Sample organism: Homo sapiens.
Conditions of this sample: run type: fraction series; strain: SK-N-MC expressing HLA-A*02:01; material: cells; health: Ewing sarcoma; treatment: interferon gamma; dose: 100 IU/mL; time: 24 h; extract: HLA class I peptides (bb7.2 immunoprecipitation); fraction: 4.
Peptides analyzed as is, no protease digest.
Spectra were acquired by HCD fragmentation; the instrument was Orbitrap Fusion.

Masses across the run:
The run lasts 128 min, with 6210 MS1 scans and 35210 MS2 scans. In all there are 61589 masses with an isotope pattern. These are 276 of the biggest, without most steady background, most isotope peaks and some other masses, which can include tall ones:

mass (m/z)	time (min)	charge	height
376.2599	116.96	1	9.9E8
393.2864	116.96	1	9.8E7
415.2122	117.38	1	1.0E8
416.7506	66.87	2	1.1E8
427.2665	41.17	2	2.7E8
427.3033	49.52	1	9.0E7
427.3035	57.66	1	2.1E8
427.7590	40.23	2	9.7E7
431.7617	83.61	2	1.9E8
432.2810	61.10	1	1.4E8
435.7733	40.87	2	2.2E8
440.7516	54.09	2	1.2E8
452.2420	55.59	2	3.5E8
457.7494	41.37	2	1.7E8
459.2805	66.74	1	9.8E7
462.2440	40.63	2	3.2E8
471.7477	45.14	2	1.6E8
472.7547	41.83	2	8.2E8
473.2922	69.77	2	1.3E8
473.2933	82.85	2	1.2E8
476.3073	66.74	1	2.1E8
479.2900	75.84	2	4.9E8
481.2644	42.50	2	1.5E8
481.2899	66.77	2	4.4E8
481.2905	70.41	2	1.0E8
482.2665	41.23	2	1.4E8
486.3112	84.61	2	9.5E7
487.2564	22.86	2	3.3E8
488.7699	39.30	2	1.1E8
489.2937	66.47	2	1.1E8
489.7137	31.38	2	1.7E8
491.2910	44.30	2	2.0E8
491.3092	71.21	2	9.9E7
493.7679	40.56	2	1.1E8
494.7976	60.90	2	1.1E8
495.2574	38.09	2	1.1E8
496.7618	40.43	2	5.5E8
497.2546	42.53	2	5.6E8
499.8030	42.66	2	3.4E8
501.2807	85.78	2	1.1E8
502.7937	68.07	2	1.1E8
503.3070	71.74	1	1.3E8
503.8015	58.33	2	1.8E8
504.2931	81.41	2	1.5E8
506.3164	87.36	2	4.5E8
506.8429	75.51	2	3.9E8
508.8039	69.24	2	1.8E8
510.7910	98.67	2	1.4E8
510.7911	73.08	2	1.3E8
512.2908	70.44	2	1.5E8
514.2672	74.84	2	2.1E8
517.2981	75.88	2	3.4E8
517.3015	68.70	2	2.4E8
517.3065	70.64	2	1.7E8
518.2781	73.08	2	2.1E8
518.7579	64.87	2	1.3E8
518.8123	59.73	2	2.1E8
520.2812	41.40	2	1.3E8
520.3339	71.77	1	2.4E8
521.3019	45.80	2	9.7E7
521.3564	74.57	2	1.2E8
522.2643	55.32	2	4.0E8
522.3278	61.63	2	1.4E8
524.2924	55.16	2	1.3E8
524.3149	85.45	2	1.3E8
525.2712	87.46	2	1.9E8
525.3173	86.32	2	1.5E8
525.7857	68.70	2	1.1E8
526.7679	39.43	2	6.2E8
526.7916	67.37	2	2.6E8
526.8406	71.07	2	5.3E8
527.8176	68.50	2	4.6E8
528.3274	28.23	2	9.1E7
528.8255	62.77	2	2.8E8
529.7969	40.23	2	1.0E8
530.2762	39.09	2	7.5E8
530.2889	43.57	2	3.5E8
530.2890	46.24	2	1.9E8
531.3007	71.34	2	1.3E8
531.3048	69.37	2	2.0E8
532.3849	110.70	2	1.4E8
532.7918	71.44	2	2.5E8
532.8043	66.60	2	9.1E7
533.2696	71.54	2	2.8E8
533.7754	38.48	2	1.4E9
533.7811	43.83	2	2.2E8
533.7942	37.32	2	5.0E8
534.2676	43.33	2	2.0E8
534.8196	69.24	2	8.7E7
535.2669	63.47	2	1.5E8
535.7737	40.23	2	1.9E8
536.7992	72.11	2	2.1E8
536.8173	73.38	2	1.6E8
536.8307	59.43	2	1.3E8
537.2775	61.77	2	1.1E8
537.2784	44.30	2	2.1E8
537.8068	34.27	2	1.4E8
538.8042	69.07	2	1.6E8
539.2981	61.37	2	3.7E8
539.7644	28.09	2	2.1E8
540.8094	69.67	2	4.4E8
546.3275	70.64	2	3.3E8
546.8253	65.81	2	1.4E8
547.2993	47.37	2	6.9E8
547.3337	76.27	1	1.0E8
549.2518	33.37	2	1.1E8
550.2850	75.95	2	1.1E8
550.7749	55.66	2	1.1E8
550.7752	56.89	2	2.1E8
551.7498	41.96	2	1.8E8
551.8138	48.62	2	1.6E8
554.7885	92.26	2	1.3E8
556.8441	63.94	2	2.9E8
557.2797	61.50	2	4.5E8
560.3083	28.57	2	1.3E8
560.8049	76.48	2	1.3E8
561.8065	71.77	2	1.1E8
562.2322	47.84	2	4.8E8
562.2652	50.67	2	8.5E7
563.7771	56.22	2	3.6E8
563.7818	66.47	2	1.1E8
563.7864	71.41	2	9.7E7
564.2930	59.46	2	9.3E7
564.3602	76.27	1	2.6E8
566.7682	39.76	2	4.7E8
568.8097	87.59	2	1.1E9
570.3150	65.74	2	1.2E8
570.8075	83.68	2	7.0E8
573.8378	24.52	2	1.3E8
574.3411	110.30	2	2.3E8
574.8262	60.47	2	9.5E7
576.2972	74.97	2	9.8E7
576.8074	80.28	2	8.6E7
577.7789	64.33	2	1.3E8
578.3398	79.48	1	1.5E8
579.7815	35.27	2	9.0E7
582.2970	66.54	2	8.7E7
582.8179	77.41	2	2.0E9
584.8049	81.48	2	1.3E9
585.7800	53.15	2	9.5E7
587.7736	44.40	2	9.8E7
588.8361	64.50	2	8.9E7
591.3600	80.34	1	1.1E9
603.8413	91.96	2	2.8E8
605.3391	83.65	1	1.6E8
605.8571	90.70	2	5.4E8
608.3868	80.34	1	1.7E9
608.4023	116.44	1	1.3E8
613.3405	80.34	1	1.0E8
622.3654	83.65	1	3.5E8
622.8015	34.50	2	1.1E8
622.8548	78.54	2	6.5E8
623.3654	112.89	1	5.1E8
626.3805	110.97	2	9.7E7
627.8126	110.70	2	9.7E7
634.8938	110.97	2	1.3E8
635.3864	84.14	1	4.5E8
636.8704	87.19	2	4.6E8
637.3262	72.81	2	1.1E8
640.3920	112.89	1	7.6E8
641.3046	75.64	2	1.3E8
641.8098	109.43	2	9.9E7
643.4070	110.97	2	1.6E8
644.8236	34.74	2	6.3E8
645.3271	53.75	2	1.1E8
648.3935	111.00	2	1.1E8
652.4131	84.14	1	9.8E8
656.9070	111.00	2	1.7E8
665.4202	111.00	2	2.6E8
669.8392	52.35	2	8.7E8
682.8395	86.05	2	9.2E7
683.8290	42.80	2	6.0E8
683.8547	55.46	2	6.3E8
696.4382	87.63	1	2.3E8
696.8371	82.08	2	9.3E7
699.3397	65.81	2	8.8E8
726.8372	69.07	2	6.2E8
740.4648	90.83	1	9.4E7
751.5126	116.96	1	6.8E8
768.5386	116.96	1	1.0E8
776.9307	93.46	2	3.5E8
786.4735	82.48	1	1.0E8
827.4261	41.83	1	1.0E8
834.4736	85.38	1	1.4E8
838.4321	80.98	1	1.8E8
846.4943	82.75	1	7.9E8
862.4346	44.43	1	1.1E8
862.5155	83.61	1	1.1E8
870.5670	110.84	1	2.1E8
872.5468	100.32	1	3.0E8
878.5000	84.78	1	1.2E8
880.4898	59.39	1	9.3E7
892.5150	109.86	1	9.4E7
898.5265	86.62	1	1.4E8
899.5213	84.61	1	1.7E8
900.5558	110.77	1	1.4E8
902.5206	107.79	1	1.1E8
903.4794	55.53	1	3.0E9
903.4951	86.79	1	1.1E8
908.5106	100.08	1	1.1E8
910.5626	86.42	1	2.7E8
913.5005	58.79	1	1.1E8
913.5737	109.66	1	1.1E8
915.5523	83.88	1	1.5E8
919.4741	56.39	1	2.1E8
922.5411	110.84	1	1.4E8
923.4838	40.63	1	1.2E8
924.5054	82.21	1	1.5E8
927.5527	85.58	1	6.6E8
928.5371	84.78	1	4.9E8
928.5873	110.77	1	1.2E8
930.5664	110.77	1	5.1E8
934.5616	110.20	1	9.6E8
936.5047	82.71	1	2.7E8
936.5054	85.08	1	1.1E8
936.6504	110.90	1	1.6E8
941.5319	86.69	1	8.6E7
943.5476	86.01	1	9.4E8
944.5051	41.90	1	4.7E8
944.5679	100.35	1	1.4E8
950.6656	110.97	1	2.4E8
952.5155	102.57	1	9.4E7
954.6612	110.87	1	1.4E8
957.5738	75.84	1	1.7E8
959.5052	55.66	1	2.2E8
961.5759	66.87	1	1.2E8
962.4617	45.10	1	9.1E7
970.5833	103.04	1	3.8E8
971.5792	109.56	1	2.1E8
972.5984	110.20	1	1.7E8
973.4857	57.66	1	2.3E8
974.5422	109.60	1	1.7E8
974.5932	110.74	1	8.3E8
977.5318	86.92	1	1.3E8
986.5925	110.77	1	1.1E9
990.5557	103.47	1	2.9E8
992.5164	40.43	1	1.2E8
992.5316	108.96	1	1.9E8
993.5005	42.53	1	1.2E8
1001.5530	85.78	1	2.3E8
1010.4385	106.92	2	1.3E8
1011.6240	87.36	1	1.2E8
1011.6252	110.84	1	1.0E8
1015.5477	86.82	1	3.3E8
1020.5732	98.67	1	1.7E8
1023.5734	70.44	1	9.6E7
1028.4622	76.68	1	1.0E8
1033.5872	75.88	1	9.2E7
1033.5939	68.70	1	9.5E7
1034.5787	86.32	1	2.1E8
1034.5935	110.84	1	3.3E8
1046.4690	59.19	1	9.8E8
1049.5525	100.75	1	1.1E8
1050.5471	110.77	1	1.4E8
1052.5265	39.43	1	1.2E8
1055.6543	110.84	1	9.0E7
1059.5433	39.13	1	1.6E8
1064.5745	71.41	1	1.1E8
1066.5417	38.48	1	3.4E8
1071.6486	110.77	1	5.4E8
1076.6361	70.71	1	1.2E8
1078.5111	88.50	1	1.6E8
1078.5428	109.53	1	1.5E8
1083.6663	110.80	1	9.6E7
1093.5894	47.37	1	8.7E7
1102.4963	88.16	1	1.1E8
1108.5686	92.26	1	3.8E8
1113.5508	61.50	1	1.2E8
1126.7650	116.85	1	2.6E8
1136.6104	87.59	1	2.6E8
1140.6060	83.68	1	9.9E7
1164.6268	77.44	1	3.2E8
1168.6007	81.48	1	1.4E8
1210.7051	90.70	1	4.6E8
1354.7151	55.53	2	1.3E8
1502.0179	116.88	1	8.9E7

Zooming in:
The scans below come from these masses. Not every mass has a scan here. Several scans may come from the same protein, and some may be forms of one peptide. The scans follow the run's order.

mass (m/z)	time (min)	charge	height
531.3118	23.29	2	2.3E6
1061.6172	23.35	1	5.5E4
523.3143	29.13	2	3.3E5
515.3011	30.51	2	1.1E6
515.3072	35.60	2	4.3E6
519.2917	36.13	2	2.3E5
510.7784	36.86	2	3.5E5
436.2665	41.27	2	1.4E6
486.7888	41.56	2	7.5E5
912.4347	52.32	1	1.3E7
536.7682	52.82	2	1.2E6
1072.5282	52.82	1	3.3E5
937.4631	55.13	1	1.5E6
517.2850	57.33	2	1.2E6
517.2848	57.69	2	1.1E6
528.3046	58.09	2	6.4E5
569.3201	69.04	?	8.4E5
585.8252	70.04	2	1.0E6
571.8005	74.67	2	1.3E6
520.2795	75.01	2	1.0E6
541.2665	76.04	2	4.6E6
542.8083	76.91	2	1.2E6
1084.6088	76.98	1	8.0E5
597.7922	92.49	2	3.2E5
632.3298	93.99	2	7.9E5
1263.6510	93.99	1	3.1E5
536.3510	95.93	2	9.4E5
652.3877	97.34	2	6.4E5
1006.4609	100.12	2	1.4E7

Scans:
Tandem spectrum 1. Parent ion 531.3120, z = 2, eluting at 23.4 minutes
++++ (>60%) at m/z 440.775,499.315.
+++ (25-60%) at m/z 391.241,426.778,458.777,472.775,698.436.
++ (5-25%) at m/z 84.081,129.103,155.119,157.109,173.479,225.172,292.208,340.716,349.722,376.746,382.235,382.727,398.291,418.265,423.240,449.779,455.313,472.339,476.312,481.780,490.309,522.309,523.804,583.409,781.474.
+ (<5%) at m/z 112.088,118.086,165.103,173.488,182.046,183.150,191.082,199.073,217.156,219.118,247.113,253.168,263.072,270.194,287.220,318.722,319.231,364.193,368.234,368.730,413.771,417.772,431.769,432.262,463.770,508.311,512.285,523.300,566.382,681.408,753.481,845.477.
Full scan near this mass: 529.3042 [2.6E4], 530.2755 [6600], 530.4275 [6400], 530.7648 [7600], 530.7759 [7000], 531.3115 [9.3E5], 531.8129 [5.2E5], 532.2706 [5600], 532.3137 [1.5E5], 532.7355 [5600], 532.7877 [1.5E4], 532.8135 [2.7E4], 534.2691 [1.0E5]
Leading candidate: RLKGKDM(ox)VV (prob. 99%)
Protein: Nuclear migration protein nudC (NUDC, Q9Y266)
Labelled peaks: 84.08 = immonium K-NH3 | 112.09 = immonium R-NH3 | 118.09 = y1 | 217.16 = y2 | 253.17 = b2-NH3 | 270.19 = b2 | 292.21 = b5²⁺ | 340.72 = b6-H2O²⁺ | 349.72 = b6²⁺ | 364.19 = y3 | 398.29 = b3 | 423.24 = b7²⁺ | 455.31 = b4 | 463.77 = b8-H2O²⁺ | 472.78 = b8²⁺ | 499.32 = prec-CH4SO²⁺ | 522.31 = prec-H2O²⁺ | 566.38 = b5-NH3 | 583.41 = b5 | 681.41 = b6-NH3 | 698.44 = b6 | 781.47 = b7-CH4SO | 845.48 = b7

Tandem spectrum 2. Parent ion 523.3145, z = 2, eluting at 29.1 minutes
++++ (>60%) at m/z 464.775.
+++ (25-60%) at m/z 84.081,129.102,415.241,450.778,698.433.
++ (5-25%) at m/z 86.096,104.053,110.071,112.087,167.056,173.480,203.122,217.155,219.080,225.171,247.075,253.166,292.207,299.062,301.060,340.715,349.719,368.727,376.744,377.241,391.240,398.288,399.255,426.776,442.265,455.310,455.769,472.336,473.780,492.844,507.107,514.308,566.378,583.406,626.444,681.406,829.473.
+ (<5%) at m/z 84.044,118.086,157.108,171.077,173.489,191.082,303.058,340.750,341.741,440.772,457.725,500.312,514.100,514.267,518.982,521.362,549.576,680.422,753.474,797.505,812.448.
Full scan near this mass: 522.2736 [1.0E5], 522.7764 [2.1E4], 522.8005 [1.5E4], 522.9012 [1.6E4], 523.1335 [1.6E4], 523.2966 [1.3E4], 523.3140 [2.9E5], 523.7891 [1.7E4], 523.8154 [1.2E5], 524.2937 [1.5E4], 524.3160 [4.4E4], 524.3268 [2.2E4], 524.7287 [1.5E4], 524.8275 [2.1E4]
Relative to scan 1, this peptide measures about 16.00 Da lighter. Recurring here: scan 1's b3, b4, b5, b5²⁺, b6, b6²⁺, y1 and y2. Moved by the same mass, divided by the ion's charge: that scan's b7 to 829.47, b7²⁺ to 415.24, b8²⁺ to 464.78.
Leading candidate: RLKGKDMVV (prob. 99%)
Protein: Nuclear migration protein nudC (NUDC, Q9Y266)
Labelled peaks: 84.08 = immonium K-NH3 | 86.10 = immonium L/I | 104.05 = immonium M | 112.09 = immonium R-NH3 | 118.09 = y1 | 217.16 = y2 | 219.08 = int(DM-CO) | 247.08 = int(DM) | 253.17 = b2-NH3 | 292.21 = b5²⁺ | 340.72 = b6-H2O²⁺ | 349.72 = b6²⁺ | 398.29 = b3 | 415.24 = b7²⁺ | 455.31 = b4 | 455.77 = b8-H2O²⁺ | 464.78 = b8²⁺ | 514.31 = prec-H2O²⁺ | 566.38 = b5-NH3 | 583.41 = b5 | 680.42 = b6-H2O | 681.41 = b6-NH3 | 698.43 = b6 | 812.45 = b7-NH3 | 829.47 = b7

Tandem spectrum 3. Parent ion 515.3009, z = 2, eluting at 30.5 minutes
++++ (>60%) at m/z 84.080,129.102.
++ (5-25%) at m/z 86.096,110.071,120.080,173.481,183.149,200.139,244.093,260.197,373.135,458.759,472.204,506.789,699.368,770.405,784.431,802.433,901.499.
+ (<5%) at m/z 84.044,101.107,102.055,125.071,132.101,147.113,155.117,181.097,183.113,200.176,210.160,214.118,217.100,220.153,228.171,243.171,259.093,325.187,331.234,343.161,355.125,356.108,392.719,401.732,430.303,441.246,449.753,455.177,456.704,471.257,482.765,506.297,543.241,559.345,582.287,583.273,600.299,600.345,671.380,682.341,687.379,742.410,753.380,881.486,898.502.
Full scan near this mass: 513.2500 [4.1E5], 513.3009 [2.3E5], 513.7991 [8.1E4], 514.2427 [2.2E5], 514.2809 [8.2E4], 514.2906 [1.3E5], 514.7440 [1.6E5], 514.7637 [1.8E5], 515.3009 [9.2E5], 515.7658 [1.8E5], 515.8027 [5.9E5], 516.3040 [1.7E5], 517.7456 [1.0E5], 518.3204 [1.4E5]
Leading candidate: KVNEEVAKL (prob. 99%)
Protein: E3 ubiquitin-protein ligase TRIM37 (TRIM37, O94972)
Labelled peaks: 84.04 = immonium E-H2O | 84.08 = immonium K-NH3 | 86.10 = immonium L/I | 101.11 = a1 | 102.06 = immonium E | 132.10 = y1 | 200.18 = a2 | 210.16 = b2-H2O | 228.17 = b2 | 243.17 = y2-NH3 | 260.20 = y2 | 325.19 = b3-NH3 | 331.23 = y3 | 343.16 = int(VNE) | 355.13 = int(NEE-H2O) | 373.14 = int(NEE) | 430.30 = y4 | 449.75 = b8²⁺ | 471.26 = b4 | 472.20 = int(VNEE) | 506.30 = prec-H2O²⁺ | 506.79 = prec-NH3²⁺ | 559.35 = y5 | 582.29 = b5-H2O | 583.27 = b5-NH3 | 600.30 = b5 | 682.34 = b6-NH3 | 699.37 = b6 | 742.41 = a7 | 753.38 = b7-NH3 | 770.41 = b7 | 802.43 = y7 | 898.50 = b8 | 901.50 = y8

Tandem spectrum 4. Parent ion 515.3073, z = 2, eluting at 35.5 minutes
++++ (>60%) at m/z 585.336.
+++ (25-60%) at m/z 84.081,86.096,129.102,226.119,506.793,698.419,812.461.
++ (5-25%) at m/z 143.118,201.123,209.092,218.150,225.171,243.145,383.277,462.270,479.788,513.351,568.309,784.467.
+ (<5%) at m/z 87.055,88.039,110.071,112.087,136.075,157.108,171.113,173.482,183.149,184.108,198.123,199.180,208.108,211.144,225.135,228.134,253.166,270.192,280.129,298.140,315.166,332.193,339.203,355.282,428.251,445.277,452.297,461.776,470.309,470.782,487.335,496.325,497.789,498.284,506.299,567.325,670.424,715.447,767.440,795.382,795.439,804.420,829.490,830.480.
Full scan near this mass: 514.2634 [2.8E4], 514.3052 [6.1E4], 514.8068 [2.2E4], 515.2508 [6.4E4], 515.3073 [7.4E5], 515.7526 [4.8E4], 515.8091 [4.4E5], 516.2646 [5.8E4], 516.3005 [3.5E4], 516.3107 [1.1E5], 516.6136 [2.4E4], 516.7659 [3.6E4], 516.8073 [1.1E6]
Leading candidate: RLISDINKA (prob. 99%)
Protein: Spectrin beta chain, non-erythrocytic 2 (SPTBN2, O15020)
Labelled peaks: 84.08 = immonium K-NH3 | 86.10 = immonium L/I | 87.06 = immonium N | 88.04 = immonium D | 112.09 = immonium R-NH3 | 201.12 = y2-NH3 | 218.15 = y2 | 228.13 = int(IN) | 243.15 = int(NK) | 253.17 = b2-NH3 | 270.19 = b2 | 315.17 = y3-NH3 | 332.19 = y3 | 355.28 = a3 | 383.28 = b3 | 428.25 = y4-NH3 | 445.28 = y4 | 452.30 = b4-H2O | 461.78 = b8-H2O²⁺ | 462.27 = b8-NH3²⁺ | 470.31 = b4 | 470.78 = b8²⁺ | 506.30 = prec-H2O²⁺ | 506.79 = prec-NH3²⁺ | 567.33 = b5-H2O | 568.31 = b5-NH3 | 585.34 = b5 | 670.42 = a6 | 698.42 = b6 | 784.47 = a7 | 795.44 = b7-NH3 | 812.46 = b7

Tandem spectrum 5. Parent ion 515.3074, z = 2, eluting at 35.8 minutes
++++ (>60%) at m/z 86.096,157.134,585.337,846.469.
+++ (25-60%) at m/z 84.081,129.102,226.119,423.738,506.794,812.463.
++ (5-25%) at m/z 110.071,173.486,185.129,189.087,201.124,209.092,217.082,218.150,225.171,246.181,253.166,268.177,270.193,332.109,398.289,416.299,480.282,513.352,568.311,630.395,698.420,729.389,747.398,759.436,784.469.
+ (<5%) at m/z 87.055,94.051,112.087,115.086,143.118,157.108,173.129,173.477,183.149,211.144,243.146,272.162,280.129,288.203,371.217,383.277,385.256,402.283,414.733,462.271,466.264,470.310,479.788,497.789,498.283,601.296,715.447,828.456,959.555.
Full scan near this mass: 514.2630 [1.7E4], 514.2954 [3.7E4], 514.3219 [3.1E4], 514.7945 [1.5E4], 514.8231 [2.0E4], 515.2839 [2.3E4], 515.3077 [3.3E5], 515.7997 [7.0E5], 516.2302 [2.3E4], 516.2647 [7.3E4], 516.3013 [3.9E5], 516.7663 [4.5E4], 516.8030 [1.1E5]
The same precursor as scan 4 and at about the same time. Shared peaks include that scan's b2, b3, b4, b5, b6, b7 and y2.
Leading candidate: RLISDINKA (prob. 99%)
Protein: Spectrin beta chain, non-erythrocytic 2 (SPTBN2, O15020)
Labelled peaks: 84.08 = immonium K-NH3 | 86.10 = immonium L/I | 87.06 = immonium N | 112.09 = immonium R-NH3 | 201.12 = y2-NH3 | 218.15 = y2 | 253.17 = b2-NH3 | 270.19 = b2 | 383.28 = b3 | 462.27 = b8-NH3²⁺ | 470.31 = b4 | 506.79 = prec-NH3²⁺ | 568.31 = b5-NH3 | 585.34 = b5 | 698.42 = b6 | 784.47 = a7 | 812.46 = b7

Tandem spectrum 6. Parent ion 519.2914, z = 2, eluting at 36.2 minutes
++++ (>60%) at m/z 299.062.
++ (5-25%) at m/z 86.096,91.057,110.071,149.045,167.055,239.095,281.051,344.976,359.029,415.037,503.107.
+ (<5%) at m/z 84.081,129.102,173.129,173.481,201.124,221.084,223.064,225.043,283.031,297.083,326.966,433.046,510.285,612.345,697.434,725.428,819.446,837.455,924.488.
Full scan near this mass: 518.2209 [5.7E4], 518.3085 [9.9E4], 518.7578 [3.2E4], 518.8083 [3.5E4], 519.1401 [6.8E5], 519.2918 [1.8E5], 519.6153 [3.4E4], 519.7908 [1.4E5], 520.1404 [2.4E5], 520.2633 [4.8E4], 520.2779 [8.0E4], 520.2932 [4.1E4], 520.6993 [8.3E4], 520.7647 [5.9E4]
Leading candidate: ISLDRPHTV (prob. 70%)
Protein: Transducin beta-like protein 3 (TBL3, Q12788), if the peptide is right
Labelled peaks: 86.10 = immonium L/I | 110.07 = immonium H | 173.13 = a2 | 201.12 = b2 | 510.29 = prec-H2O²⁺ | 819.45 = b7 | 837.46 = y7 | 924.49 = y8

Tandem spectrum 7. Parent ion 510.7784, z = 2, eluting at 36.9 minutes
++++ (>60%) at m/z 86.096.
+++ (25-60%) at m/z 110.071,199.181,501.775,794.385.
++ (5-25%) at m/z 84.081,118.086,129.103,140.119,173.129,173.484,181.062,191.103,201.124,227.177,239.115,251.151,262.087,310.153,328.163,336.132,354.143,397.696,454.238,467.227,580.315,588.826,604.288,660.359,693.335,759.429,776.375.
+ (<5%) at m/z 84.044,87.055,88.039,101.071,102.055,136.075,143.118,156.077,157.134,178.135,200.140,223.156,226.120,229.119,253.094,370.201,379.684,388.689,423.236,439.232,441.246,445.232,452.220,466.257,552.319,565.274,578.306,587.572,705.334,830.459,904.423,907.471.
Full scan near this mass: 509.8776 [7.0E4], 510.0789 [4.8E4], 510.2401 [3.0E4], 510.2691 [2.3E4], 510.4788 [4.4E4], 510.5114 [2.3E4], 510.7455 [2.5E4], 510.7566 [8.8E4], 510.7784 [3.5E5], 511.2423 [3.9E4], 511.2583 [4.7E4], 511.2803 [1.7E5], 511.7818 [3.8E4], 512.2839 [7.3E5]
Leading candidate: LLTDHIHTA (prob. 99%)
Protein: Zinc finger protein 713 (ZNF713, Q8N859)
Labelled peaks: 86.10 = immonium L/I | 88.04 = immonium D | 110.07 = immonium H | 191.10 = y2 | 199.18 = a2 | 223.16 = int(HI-CO) | 227.18 = b2 | 239.12 = int(HT) | 251.15 = int(HI) | 253.09 = int(DH) | 310.15 = y3-H2O | 328.16 = y3 | 336.13 = int(TDH-H2O) | 354.14 = int(TDH) | 388.69 = y7-H2O²⁺ | 397.70 = y7²⁺ | 423.24 = y4-H2O | 441.25 = y4 | 445.23 = y8-H2O²⁺ | 454.24 = y8²⁺ | 466.26 = b8²⁺ | 467.23 = int(LTDH) | 501.78 = prec-H2O²⁺ | 552.32 = a5 | 578.31 = y5 | 580.32 = b5 | 693.34 = y6 | 776.38 = y7-H2O | 794.39 = y7 | 830.46 = b7 | 907.47 = y8

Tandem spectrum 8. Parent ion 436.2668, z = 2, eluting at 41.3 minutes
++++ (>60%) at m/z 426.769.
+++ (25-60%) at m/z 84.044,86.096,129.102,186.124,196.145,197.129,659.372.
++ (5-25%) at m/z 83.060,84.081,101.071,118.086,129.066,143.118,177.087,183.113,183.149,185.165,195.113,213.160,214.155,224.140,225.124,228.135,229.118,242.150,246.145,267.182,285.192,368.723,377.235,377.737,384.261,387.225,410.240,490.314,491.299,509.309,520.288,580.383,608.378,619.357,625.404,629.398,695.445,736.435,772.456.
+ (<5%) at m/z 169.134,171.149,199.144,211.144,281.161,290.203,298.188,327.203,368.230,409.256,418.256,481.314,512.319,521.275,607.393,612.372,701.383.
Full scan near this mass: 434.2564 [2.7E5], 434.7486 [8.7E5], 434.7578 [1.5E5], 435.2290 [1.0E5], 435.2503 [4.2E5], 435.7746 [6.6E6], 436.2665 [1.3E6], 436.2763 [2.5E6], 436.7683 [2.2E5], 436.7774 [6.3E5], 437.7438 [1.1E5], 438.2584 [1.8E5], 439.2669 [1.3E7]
Leading candidate: VKGVLEQV (prob. 85%); alternatively VLGKSPLSA (prob. 10%)
Labelled peaks, taking the likeliest candidate: 84.04 = immonium E-H2O | 84.08 = immonium K-NH3 | 86.10 = immonium L/I | 101.07 = immonium Q | 118.09 = y1 | 211.14 = b2-NH3 | 228.14 = y2-H2O | 229.12 = y2-NH3 | 246.15 = y2 | 267.18 = b3-H2O | 285.19 = b3 | 368.72 = b7-H2O²⁺ | 384.26 = b4 | 608.38 = b6-H2O | 736.44 = b7-H2O | 772.46 = y7

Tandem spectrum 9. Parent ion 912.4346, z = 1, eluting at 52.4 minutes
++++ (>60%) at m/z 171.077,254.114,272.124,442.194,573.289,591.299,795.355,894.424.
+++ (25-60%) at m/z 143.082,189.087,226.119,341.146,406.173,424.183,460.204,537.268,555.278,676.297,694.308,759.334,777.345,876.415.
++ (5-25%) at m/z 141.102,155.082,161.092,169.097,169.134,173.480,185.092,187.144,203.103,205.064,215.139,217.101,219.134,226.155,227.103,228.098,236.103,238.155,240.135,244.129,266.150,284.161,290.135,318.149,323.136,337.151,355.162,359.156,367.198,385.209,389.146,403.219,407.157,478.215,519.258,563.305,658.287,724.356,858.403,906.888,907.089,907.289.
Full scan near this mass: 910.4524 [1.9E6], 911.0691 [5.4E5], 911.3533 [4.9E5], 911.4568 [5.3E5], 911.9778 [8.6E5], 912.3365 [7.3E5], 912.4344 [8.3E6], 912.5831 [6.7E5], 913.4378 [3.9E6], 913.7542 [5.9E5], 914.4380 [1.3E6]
Leading candidate: STTSTICTV (prob. 99%)
Protein: Poly [ADP-ribose] polymerase tankyrase-1 (TNKS, O95271)
Labelled peaks: 161.09 = a2 | 189.09 = b2 | 219.13 = y2 | 290.14 = b3 | 318.15 = int(TIC) | 359.16 = b4-H2O | 403.22 = int(TSTI) | 460.20 = b5-H2O | 478.22 = b5 | 563.31 = a6 | 573.29 = b6-H2O | 591.30 = b6 | 676.30 = b7-H2O | 694.31 = b7 | 724.36 = y7 | 777.35 = b8-H2O | 795.36 = b8 | 894.42 = prec-H2O

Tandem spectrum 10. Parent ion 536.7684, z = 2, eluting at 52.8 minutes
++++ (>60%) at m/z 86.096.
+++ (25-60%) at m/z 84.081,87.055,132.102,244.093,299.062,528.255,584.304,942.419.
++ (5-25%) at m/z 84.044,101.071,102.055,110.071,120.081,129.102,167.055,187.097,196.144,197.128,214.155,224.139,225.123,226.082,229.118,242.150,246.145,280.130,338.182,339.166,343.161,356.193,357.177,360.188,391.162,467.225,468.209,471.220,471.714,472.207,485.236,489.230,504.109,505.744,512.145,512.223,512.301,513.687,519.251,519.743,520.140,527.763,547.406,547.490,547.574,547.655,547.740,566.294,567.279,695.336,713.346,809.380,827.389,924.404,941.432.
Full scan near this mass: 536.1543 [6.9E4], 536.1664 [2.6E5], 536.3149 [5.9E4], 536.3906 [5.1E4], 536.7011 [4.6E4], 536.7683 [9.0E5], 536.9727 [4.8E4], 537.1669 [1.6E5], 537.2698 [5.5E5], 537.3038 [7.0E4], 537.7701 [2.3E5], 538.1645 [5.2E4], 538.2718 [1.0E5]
Leading candidate: QLASPSENNL (prob. 99%)
Protein: Dystonin (DST, Q03001)
Labelled peaks: 84.04 = immonium E-H2O | 86.10 = immonium L/I | 87.06 = immonium N | 101.07 = a1 | 102.06 = immonium E | 132.10 = y1 | 214.16 = a2 | 224.14 = b2-H2O | 225.12 = b2-NH3 | 226.08 = int(EN-H2O) | 229.12 = y2-NH3 | 242.15 = b2 | 244.09 = int(EN) | 246.15 = y2 | 343.16 = y3-NH3 | 360.19 = y3 | 471.22 = y4-H2O | 472.21 = y4-NH3 | 489.23 = y4 | 527.76 = prec-H2O²⁺ | 528.26 = prec-NH3²⁺ | 566.29 = b6-H2O | 567.28 = b6-NH3 | 584.30 = b6 | 695.34 = b7-H2O | 713.35 = b7 | 809.38 = b8-H2O | 827.39 = b8 | 924.40 = b9-NH3 | 941.43 = b9

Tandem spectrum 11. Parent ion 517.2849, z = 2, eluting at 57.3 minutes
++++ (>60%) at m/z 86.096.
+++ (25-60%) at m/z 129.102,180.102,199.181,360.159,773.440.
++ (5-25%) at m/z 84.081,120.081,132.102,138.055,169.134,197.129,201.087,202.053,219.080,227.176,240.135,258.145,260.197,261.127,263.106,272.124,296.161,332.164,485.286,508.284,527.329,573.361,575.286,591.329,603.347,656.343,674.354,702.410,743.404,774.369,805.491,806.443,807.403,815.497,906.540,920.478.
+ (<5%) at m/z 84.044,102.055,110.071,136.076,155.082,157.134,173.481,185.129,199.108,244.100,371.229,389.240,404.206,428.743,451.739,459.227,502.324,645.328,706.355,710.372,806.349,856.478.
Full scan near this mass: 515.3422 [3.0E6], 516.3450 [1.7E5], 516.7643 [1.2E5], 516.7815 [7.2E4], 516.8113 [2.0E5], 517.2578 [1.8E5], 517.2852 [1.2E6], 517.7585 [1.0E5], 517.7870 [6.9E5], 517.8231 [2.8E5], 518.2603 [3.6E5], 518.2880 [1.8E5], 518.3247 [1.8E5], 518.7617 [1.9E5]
Leading candidate: LM(ox)AEALEKL (prob. 99%)
Protein: Bromodomain-containing protein 4 (BRD4, O60885)
Labelled peaks: 84.04 = immonium E-H2O | 84.08 = immonium K-NH3 | 86.10 = immonium L/I | 102.06 = immonium E | 132.10 = y1 | 197.13 = b2-CH4SO | 260.20 = y2 | 261.13 = b2 | 272.12 = int(AEA) | 332.16 = b3 | 371.23 = y3-H2O | 389.24 = y3 | 451.74 = b8²⁺ | 485.29 = prec-CH4SO²⁺ | 502.32 = y4 | 508.28 = prec-H2O²⁺ | 573.36 = y5 | 645.33 = b6 | 702.41 = y6 | 710.37 = b7-CH4SO | 773.44 = y7 | 774.37 = b7 | 856.48 = y8-CH4SO | 920.48 = y8

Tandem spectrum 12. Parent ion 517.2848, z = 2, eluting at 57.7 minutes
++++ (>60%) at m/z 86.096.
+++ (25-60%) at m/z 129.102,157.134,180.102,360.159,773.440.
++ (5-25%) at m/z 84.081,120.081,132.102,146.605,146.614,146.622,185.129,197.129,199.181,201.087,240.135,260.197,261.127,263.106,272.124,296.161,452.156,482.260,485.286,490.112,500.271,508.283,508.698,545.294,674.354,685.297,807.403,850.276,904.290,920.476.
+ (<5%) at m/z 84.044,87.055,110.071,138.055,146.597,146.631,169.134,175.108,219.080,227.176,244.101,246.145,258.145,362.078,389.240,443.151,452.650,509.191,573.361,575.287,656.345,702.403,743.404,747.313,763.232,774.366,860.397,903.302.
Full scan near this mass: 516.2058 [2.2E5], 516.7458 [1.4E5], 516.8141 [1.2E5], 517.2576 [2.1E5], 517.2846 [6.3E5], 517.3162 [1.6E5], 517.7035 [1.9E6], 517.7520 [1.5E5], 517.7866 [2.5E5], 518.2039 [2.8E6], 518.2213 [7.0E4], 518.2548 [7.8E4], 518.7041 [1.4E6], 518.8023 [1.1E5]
Same precursor as scan 11 and at about the same time. The peaks in common include scan 11's b7, y1, y2, y3, y5, y6, y7 and y8.
Leading candidate: LM(ox)AEALEKL (prob. 99%)
Protein: Bromodomain-containing protein 4 (BRD4, O60885)
Labelled peaks: 84.04 = immonium E-H2O | 84.08 = immonium K-NH3 | 86.10 = immonium L/I | 132.10 = y1 | 197.13 = b2-CH4SO | 260.20 = y2 | 261.13 = b2 | 272.12 = int(AEA) | 389.24 = y3 | 485.29 = prec-CH4SO²⁺ | 508.28 = prec-H2O²⁺ | 573.36 = y5 | 702.40 = y6 | 773.44 = y7 | 774.37 = b7 | 920.48 = y8

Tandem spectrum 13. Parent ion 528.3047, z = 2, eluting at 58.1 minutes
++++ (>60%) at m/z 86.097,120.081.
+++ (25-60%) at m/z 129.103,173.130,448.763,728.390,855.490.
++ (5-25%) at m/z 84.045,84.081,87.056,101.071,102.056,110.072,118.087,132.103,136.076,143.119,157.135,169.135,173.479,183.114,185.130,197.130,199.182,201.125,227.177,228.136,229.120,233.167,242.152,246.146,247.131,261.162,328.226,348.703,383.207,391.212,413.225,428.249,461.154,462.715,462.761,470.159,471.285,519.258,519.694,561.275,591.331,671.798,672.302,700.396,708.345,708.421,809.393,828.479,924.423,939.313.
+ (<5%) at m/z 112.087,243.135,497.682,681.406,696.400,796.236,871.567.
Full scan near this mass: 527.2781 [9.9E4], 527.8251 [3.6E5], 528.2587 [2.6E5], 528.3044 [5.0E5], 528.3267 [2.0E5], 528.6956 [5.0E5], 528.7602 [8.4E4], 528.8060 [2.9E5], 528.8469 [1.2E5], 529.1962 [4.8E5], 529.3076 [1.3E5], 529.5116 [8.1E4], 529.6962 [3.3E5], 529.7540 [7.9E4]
Leading candidate: SLFSRHPVL (prob. 99%)
Protein: Myb-binding protein 1A (MYBBP1A, Q9BQG0)
Labelled peaks: 86.10 = immonium L/I | 110.07 = immonium H | 112.09 = immonium R-NH3 | 120.08 = immonium F | 132.10 = y1 | 169.14 = int(PV-CO) | 173.13 = a2 | 183.11 = b2-H2O | 197.13 = int(PV) | 201.13 = b2 | 233.17 = int(LF-CO) | 261.16 = int(LF) | 328.23 = y3 | 391.21 = int(FSR) | 413.23 = b7²⁺ | 428.25 = y7²⁺ | 462.76 = b8²⁺ | 591.33 = b5 | 700.40 = a6 | 708.42 = y6 | 728.39 = b6 | 855.49 = y7
Apparently also in the isolation window: KM(ox)GEVFTDL [z=2] - 247.13 = y2 | 561.28 = b5 | 708.35 = b6 | 809.39 = b7 | 924.42 = b8

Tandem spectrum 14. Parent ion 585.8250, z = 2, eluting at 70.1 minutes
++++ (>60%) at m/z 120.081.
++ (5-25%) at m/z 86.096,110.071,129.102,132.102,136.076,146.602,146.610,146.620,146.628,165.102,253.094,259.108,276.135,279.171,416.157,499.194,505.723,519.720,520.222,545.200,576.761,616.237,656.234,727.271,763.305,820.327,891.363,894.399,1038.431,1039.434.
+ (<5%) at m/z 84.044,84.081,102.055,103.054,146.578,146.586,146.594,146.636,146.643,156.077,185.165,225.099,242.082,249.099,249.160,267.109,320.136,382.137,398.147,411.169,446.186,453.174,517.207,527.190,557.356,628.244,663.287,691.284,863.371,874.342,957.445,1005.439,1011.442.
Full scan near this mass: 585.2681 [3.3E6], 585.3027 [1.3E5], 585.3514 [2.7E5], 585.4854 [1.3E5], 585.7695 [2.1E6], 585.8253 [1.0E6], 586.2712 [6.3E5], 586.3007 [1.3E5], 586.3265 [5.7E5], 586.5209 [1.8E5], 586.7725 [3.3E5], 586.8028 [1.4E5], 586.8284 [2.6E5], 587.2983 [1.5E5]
Leading candidate: no confident match
A peptide near this m/z would explain some peaks: FQYDHEAFL [z=2] - 132.10 = y1 | 276.14 = b2 | 279.17 = y2 | 691.28 = b5 | 820.33 = b6 | 891.36 = b7 | 894.40 = y7 | 1038.43 = b8

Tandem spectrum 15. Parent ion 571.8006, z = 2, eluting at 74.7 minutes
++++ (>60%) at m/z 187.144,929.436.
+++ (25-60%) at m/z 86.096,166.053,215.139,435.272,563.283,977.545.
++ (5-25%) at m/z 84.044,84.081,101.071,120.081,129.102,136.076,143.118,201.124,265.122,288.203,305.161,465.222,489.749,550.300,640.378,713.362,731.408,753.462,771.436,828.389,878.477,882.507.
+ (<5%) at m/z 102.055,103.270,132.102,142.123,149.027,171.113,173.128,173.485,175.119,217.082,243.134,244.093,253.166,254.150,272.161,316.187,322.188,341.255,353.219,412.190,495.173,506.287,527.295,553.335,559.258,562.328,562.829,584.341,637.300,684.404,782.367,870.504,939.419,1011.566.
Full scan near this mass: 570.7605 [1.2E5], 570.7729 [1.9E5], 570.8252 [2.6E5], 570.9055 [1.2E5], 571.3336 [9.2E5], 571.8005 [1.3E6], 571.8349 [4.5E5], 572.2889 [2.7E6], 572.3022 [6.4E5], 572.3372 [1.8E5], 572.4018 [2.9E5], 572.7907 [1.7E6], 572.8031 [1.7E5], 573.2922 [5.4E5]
Leading candidate: KLVDQFFVM(ox) (prob. 99%)
Protein: Dedicator of cytokinesis protein 4 (DOCK4, Q8N1I0)
Labelled peaks: 84.04 = immonium Q-NH3 | 84.08 = immonium K-NH3 | 86.10 = immonium L/I | 101.07 = immonium Q | 102.06 = y1-CH4SO | 120.08 = immonium F | 166.05 = y1 | 201.12 = y2-CH4SO | 265.12 = y2 | 341.26 = b3 | 412.19 = y3 | 559.26 = y4 | 563.28 = prec-NH3²⁺ | 584.34 = b5 | 731.41 = b6 | 878.48 = b7 | 977.55 = b8
Apparently also in the isolation window: TLTDYDIRF [z=2] - 215.14 = b2 | 316.19 = b3 | 322.19 = y2 | 435.27 = y3 | 550.30 = y4 | 713.36 = y5 | 828.39 = y6 | 929.44 = y7

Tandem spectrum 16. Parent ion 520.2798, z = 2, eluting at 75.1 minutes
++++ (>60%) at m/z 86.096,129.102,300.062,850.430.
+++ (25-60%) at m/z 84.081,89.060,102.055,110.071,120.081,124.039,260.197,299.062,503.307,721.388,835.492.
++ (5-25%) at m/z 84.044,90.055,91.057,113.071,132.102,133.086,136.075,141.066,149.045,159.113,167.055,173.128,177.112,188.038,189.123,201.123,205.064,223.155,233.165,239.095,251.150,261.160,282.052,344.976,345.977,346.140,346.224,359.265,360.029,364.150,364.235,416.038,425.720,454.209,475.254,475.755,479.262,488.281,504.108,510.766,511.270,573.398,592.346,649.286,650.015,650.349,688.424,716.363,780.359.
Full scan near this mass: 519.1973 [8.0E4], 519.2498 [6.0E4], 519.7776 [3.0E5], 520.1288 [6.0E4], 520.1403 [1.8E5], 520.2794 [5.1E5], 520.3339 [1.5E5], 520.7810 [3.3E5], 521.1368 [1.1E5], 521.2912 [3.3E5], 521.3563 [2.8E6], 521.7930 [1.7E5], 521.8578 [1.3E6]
Leading candidate: GM(ox)FDTLVKI (prob. 99%)
Protein: Solute carrier family 25 member 32 (SLC25A32, Q9H2D1)
Labelled peaks: 84.08 = immonium K-NH3 | 86.10 = immonium L/I | 120.08 = immonium F | 132.10 = y1 | 141.07 = b2-CH4SO | 205.06 = b2 | 260.20 = y2 | 346.14 = int(FDT-H2O) | 359.27 = y3 | 364.15 = int(FDT) | 488.28 = prec-CH4SO²⁺ | 511.27 = prec-H2O²⁺ | 573.40 = y5 | 688.42 = y6 | 716.36 = b7-CH4SO | 780.36 = b7 | 835.49 = y7
Apparently also in the isolation window: HLLDLEEVA [z=2] - 90.06 = y1 | 189.12 = y2 | 251.15 = b2 | 364.24 = b3 | 479.26 = b4 | 592.35 = b5 | 721.39 = b6 | 850.43 = b7

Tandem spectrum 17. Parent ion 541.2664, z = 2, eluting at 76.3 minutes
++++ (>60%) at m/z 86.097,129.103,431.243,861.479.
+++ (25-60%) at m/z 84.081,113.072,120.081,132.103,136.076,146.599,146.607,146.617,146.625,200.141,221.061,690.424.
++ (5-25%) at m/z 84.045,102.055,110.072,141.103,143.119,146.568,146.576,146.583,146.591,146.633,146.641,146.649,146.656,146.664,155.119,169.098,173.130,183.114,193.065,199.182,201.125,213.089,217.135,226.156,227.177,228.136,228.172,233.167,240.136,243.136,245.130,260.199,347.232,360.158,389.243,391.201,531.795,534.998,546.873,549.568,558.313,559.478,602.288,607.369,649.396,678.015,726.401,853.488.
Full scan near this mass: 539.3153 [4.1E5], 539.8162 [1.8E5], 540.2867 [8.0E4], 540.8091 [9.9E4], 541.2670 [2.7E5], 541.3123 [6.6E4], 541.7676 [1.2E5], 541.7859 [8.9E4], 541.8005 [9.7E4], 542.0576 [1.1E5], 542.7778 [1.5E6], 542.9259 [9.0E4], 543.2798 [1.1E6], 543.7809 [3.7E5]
Leading candidate: unknown

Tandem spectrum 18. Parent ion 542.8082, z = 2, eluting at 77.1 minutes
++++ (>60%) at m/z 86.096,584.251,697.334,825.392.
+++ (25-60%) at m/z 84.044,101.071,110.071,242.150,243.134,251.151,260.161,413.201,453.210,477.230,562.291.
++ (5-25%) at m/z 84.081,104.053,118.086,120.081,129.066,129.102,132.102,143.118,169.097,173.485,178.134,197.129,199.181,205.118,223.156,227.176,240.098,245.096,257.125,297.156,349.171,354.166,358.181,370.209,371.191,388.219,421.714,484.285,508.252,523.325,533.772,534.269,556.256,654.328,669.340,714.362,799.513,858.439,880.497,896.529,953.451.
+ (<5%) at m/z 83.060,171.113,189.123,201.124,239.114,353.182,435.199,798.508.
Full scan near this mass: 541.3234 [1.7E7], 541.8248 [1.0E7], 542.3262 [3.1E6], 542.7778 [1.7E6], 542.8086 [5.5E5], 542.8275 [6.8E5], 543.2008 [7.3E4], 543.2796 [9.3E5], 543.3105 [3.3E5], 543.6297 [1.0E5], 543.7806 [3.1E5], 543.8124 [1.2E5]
Leading candidate: LLPAQPM(ox)ISV (prob. 90%)
Protein: Kynurenine 3-monooxygenase (KMO, O15229)
Labelled peaks: 84.04 = immonium Q-NH3 | 86.10 = immonium L/I | 101.07 = immonium Q | 104.05 = immonium M | 118.09 = y1 | 199.18 = a2 | 205.12 = y2 | 227.18 = b2 | 523.33 = b5 | 562.29 = y5 | 858.44 = y8 | 880.50 = b8
Apparently also in the isolation window: HLSDMLQQL [z=2] - 132.10 = y1 | 251.15 = b2 | 260.16 = y2 | 388.22 = y3 | 453.21 = b4 | 584.25 = b5 | 697.33 = b6 | 825.39 = b7 | 953.45 = b8

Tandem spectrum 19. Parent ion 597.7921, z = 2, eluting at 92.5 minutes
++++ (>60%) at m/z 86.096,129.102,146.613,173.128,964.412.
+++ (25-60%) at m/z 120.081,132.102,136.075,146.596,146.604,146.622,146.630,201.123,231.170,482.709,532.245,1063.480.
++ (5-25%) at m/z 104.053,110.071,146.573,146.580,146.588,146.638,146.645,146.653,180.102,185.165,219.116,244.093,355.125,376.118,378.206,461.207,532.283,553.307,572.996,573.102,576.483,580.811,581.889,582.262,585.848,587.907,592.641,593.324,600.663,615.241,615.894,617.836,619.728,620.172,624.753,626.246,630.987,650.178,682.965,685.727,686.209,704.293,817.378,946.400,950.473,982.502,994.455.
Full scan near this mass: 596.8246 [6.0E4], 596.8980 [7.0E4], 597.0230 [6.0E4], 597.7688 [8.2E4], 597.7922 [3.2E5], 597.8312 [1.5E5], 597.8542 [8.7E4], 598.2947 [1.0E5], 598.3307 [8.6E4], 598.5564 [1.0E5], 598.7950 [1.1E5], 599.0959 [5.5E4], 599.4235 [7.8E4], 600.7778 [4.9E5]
Leading candidate: SLMEDQLM(ox)VL (prob. 99%)
Protein: ATP-dependent DNA helicase Q1 (RECQL, P46063)
Labelled peaks: 86.10 = immonium L/I | 104.05 = immonium M | 132.10 = y1 | 173.13 = a2 | 201.12 = b2 | 231.17 = y2 | 376.12 = int(MED) | 378.21 = y3 | 461.21 = b4 | 704.29 = b6 | 817.38 = b7 | 946.40 = b8-H2O | 964.41 = b8 | 994.46 = y8 | 1063.48 = b9

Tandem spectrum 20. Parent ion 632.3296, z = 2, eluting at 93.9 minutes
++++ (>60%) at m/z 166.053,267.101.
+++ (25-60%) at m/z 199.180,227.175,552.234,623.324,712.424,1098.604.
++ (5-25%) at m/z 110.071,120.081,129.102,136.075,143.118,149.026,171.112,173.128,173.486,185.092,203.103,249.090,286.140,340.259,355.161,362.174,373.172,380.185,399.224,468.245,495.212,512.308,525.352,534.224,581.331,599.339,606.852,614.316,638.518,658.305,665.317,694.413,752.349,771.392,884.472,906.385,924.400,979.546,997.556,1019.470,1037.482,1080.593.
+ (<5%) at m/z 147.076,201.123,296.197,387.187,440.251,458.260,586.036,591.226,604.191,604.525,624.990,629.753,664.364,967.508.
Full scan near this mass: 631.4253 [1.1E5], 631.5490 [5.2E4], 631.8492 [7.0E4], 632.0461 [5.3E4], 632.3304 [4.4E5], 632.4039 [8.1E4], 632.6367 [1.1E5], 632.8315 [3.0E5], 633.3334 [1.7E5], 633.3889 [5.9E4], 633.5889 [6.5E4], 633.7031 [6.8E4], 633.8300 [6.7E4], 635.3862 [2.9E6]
Leading candidate: ILLGDSIGDLTM(ox) (prob. 99%)
Protein: 7-methylguanosine phosphate-specific 5'-nucleotidase (NT5C3B, Q969T7)
Labelled peaks: 143.12 = int(LG-CO) | 166.05 = y1 | 171.11 = int(LG) | 173.13 = int(SI-CO) | 199.18 = a2 | 201.12 = int(SI) | 203.10 = y2-CH4SO | 227.18 = b2 | 249.09 = y2-H2O | 267.10 = y2 | 286.14 = int(LGD) | 340.26 = b3 | 362.17 = y3-H2O | 373.17 = int(LGDS) | 380.19 = y3 | 387.19 = int(GDLT) | 399.22 = int(LLGD) | 495.21 = y4 | 512.31 = b5 | 534.22 = y5-H2O | 552.23 = y5 | 581.33 = b6-H2O | 599.34 = b6 | 623.32 = prec-H2O²⁺ | 665.32 = y6 | 694.41 = b7-H2O | 712.42 = b7 | 752.35 = y7 | 884.47 = b9 | 906.39 = y9-H2O | 924.40 = y9 | 979.55 = b10-H2O | 997.56 = b10 | 1019.47 = y10-H2O | 1037.48 = y10 | 1080.59 = b11-H2O | 1098.60 = b11

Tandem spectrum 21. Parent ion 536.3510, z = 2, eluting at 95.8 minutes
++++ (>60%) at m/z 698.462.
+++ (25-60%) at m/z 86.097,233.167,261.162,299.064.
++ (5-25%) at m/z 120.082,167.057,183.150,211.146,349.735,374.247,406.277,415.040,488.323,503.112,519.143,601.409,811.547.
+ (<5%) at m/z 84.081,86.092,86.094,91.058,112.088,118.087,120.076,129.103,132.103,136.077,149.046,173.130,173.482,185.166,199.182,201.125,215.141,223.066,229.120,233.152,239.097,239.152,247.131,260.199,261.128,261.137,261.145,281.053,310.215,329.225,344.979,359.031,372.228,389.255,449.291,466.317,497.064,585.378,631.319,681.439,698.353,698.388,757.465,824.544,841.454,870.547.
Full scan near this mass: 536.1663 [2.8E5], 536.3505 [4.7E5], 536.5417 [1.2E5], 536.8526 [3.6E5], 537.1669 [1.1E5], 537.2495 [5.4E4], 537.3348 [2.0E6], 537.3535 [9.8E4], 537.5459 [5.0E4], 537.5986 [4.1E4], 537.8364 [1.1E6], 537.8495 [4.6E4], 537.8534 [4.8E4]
Leading candidate: FLIPLVRTL (prob. 99%)
Protein: Neurobeachin-like protein 1 (NBEAL1, Q6ZS30)
Labelled peaks: 86.10 = immonium L/I | 112.09 = immonium R-NH3 | 120.08 = immonium F | 132.10 = y1 | 183.15 = int(IP-CO) | 211.15 = int(IP) | 215.14 = y2-H2O | 233.15 = y2 | 233.17 = a2 | 261.16 = b2 | 310.22 = int(PLV) | 349.74 = y6²⁺ | 372.23 = y3-NH3 | 374.25 = b3 | 389.26 = y3 | 406.28 = y7²⁺ | 466.32 = int(PLVR) | 488.32 = y4 | 601.41 = y5 | 681.44 = y6-NH3 | 698.46 = y6 | 811.55 = y7

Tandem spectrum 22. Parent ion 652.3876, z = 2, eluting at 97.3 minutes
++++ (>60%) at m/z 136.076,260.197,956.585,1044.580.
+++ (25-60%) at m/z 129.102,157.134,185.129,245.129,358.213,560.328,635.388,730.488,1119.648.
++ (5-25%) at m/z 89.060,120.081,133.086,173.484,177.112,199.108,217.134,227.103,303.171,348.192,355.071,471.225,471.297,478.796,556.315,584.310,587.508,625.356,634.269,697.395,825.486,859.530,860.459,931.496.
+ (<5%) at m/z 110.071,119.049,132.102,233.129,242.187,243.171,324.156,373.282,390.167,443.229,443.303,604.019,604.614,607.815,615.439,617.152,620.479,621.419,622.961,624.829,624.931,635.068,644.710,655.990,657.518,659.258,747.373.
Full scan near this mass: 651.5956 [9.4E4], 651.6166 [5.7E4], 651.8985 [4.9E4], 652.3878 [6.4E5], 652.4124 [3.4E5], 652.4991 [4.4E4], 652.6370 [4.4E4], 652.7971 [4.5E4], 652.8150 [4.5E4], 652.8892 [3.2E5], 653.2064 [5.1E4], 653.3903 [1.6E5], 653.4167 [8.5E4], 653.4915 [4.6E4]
Leading candidate: AIYPEPFLIKL (prob. 99%)
Protein: U2 snRNP-associated SURP motif-containing protein (U2SURP, O15042)
Labelled peaks: 120.08 = immonium F | 132.10 = y1 | 136.08 = immonium Y | 157.13 = a2 | 185.13 = b2 | 199.11 = int(PE-CO) | 217.13 = int(PF-CO) | 227.10 = int(PE) | 242.19 = y2-H2O | 243.17 = y2-NH3 | 245.13 = int(PF) | 260.20 = y2 | 324.16 = int(PEP) | 348.19 = b3 | 358.21 = int(PFL) | 373.28 = y3 | 390.17 = int(YPE) | 471.23 = int(PEPF) | 471.30 = int(PFLI) | 478.80 = y8²⁺ | 560.33 = y9²⁺ | 584.31 = int(PEPFL) | 697.40 = int(PEPFLI) | 730.49 = y6 | 859.53 = y7 | 931.50 = b8 | 956.59 = y8 | 1044.58 = b9 | 1119.65 = y9

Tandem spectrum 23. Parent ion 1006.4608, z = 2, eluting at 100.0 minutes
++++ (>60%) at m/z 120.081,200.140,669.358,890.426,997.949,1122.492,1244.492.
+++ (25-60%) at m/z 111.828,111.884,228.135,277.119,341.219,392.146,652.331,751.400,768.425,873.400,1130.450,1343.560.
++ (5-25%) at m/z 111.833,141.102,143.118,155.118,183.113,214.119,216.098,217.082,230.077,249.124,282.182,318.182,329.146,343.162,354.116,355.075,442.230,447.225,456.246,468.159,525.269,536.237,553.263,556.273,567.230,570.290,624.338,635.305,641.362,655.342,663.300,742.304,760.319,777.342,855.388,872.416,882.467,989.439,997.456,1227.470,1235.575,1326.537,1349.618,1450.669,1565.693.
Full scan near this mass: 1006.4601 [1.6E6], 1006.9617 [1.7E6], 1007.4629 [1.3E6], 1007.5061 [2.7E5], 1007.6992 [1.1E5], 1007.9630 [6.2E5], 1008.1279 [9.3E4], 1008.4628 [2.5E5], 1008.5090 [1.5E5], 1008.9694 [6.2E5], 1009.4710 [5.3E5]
Leading candidate: not identified

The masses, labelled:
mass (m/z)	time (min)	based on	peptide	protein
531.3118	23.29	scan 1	RLKGKDM(ox)VV	NUDC
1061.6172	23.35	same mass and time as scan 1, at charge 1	RLKGKDM(ox)VV	NUDC
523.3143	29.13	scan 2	RLKGKDMVV	NUDC
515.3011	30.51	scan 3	KVNEEVAKL	TRIM37
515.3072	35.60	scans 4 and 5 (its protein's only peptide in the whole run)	RLISDINKA	SPTBN2 (rests on one peptide)
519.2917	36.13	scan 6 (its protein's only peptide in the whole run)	ISLDRPHTV (uncertain)	TBL3, if the peptide is right (rests on one peptide)
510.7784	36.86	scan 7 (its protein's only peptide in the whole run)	LLTDHIHTA	ZNF713 (rests on one peptide)
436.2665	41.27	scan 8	VKGVLEQV	-
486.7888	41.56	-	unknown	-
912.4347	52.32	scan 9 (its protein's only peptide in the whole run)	STTSTICTV	TNKS (rests on one peptide)
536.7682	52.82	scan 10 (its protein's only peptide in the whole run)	QLASPSENNL	DST (rests on one peptide)
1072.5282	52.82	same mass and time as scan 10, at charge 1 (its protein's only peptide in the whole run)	QLASPSENNL	DST (rests on one peptide)
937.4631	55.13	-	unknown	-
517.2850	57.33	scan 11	LM(ox)AEALEKL	BRD4
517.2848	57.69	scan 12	LM(ox)AEALEKL	BRD4
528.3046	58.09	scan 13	SLFSRHPVL	MYBBP1A
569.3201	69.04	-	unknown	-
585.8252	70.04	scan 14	unknown	-
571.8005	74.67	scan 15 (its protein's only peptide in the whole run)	KLVDQFFVM(ox)	DOCK4 (rests on one peptide)
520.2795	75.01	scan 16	GM(ox)FDTLVKI	SLC25A32
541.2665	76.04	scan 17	unknown	-
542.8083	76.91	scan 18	LLPAQPM(ox)ISV	KMO
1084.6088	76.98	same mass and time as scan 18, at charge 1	LLPAQPM(ox)ISV	KMO
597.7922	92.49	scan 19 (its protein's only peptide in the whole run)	SLMEDQLM(ox)VL	RECQL (rests on one peptide)
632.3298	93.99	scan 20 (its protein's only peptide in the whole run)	ILLGDSIGDLTM(ox)	NT5C3B (rests on one peptide)
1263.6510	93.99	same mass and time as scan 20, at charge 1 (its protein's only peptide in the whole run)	ILLGDSIGDLTM(ox)	NT5C3B (rests on one peptide)
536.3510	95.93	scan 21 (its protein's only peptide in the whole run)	FLIPLVRTL	NBEAL1 (rests on one peptide)
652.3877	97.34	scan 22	AIYPEPFLIKL	U2SURP
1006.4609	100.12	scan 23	unknown	-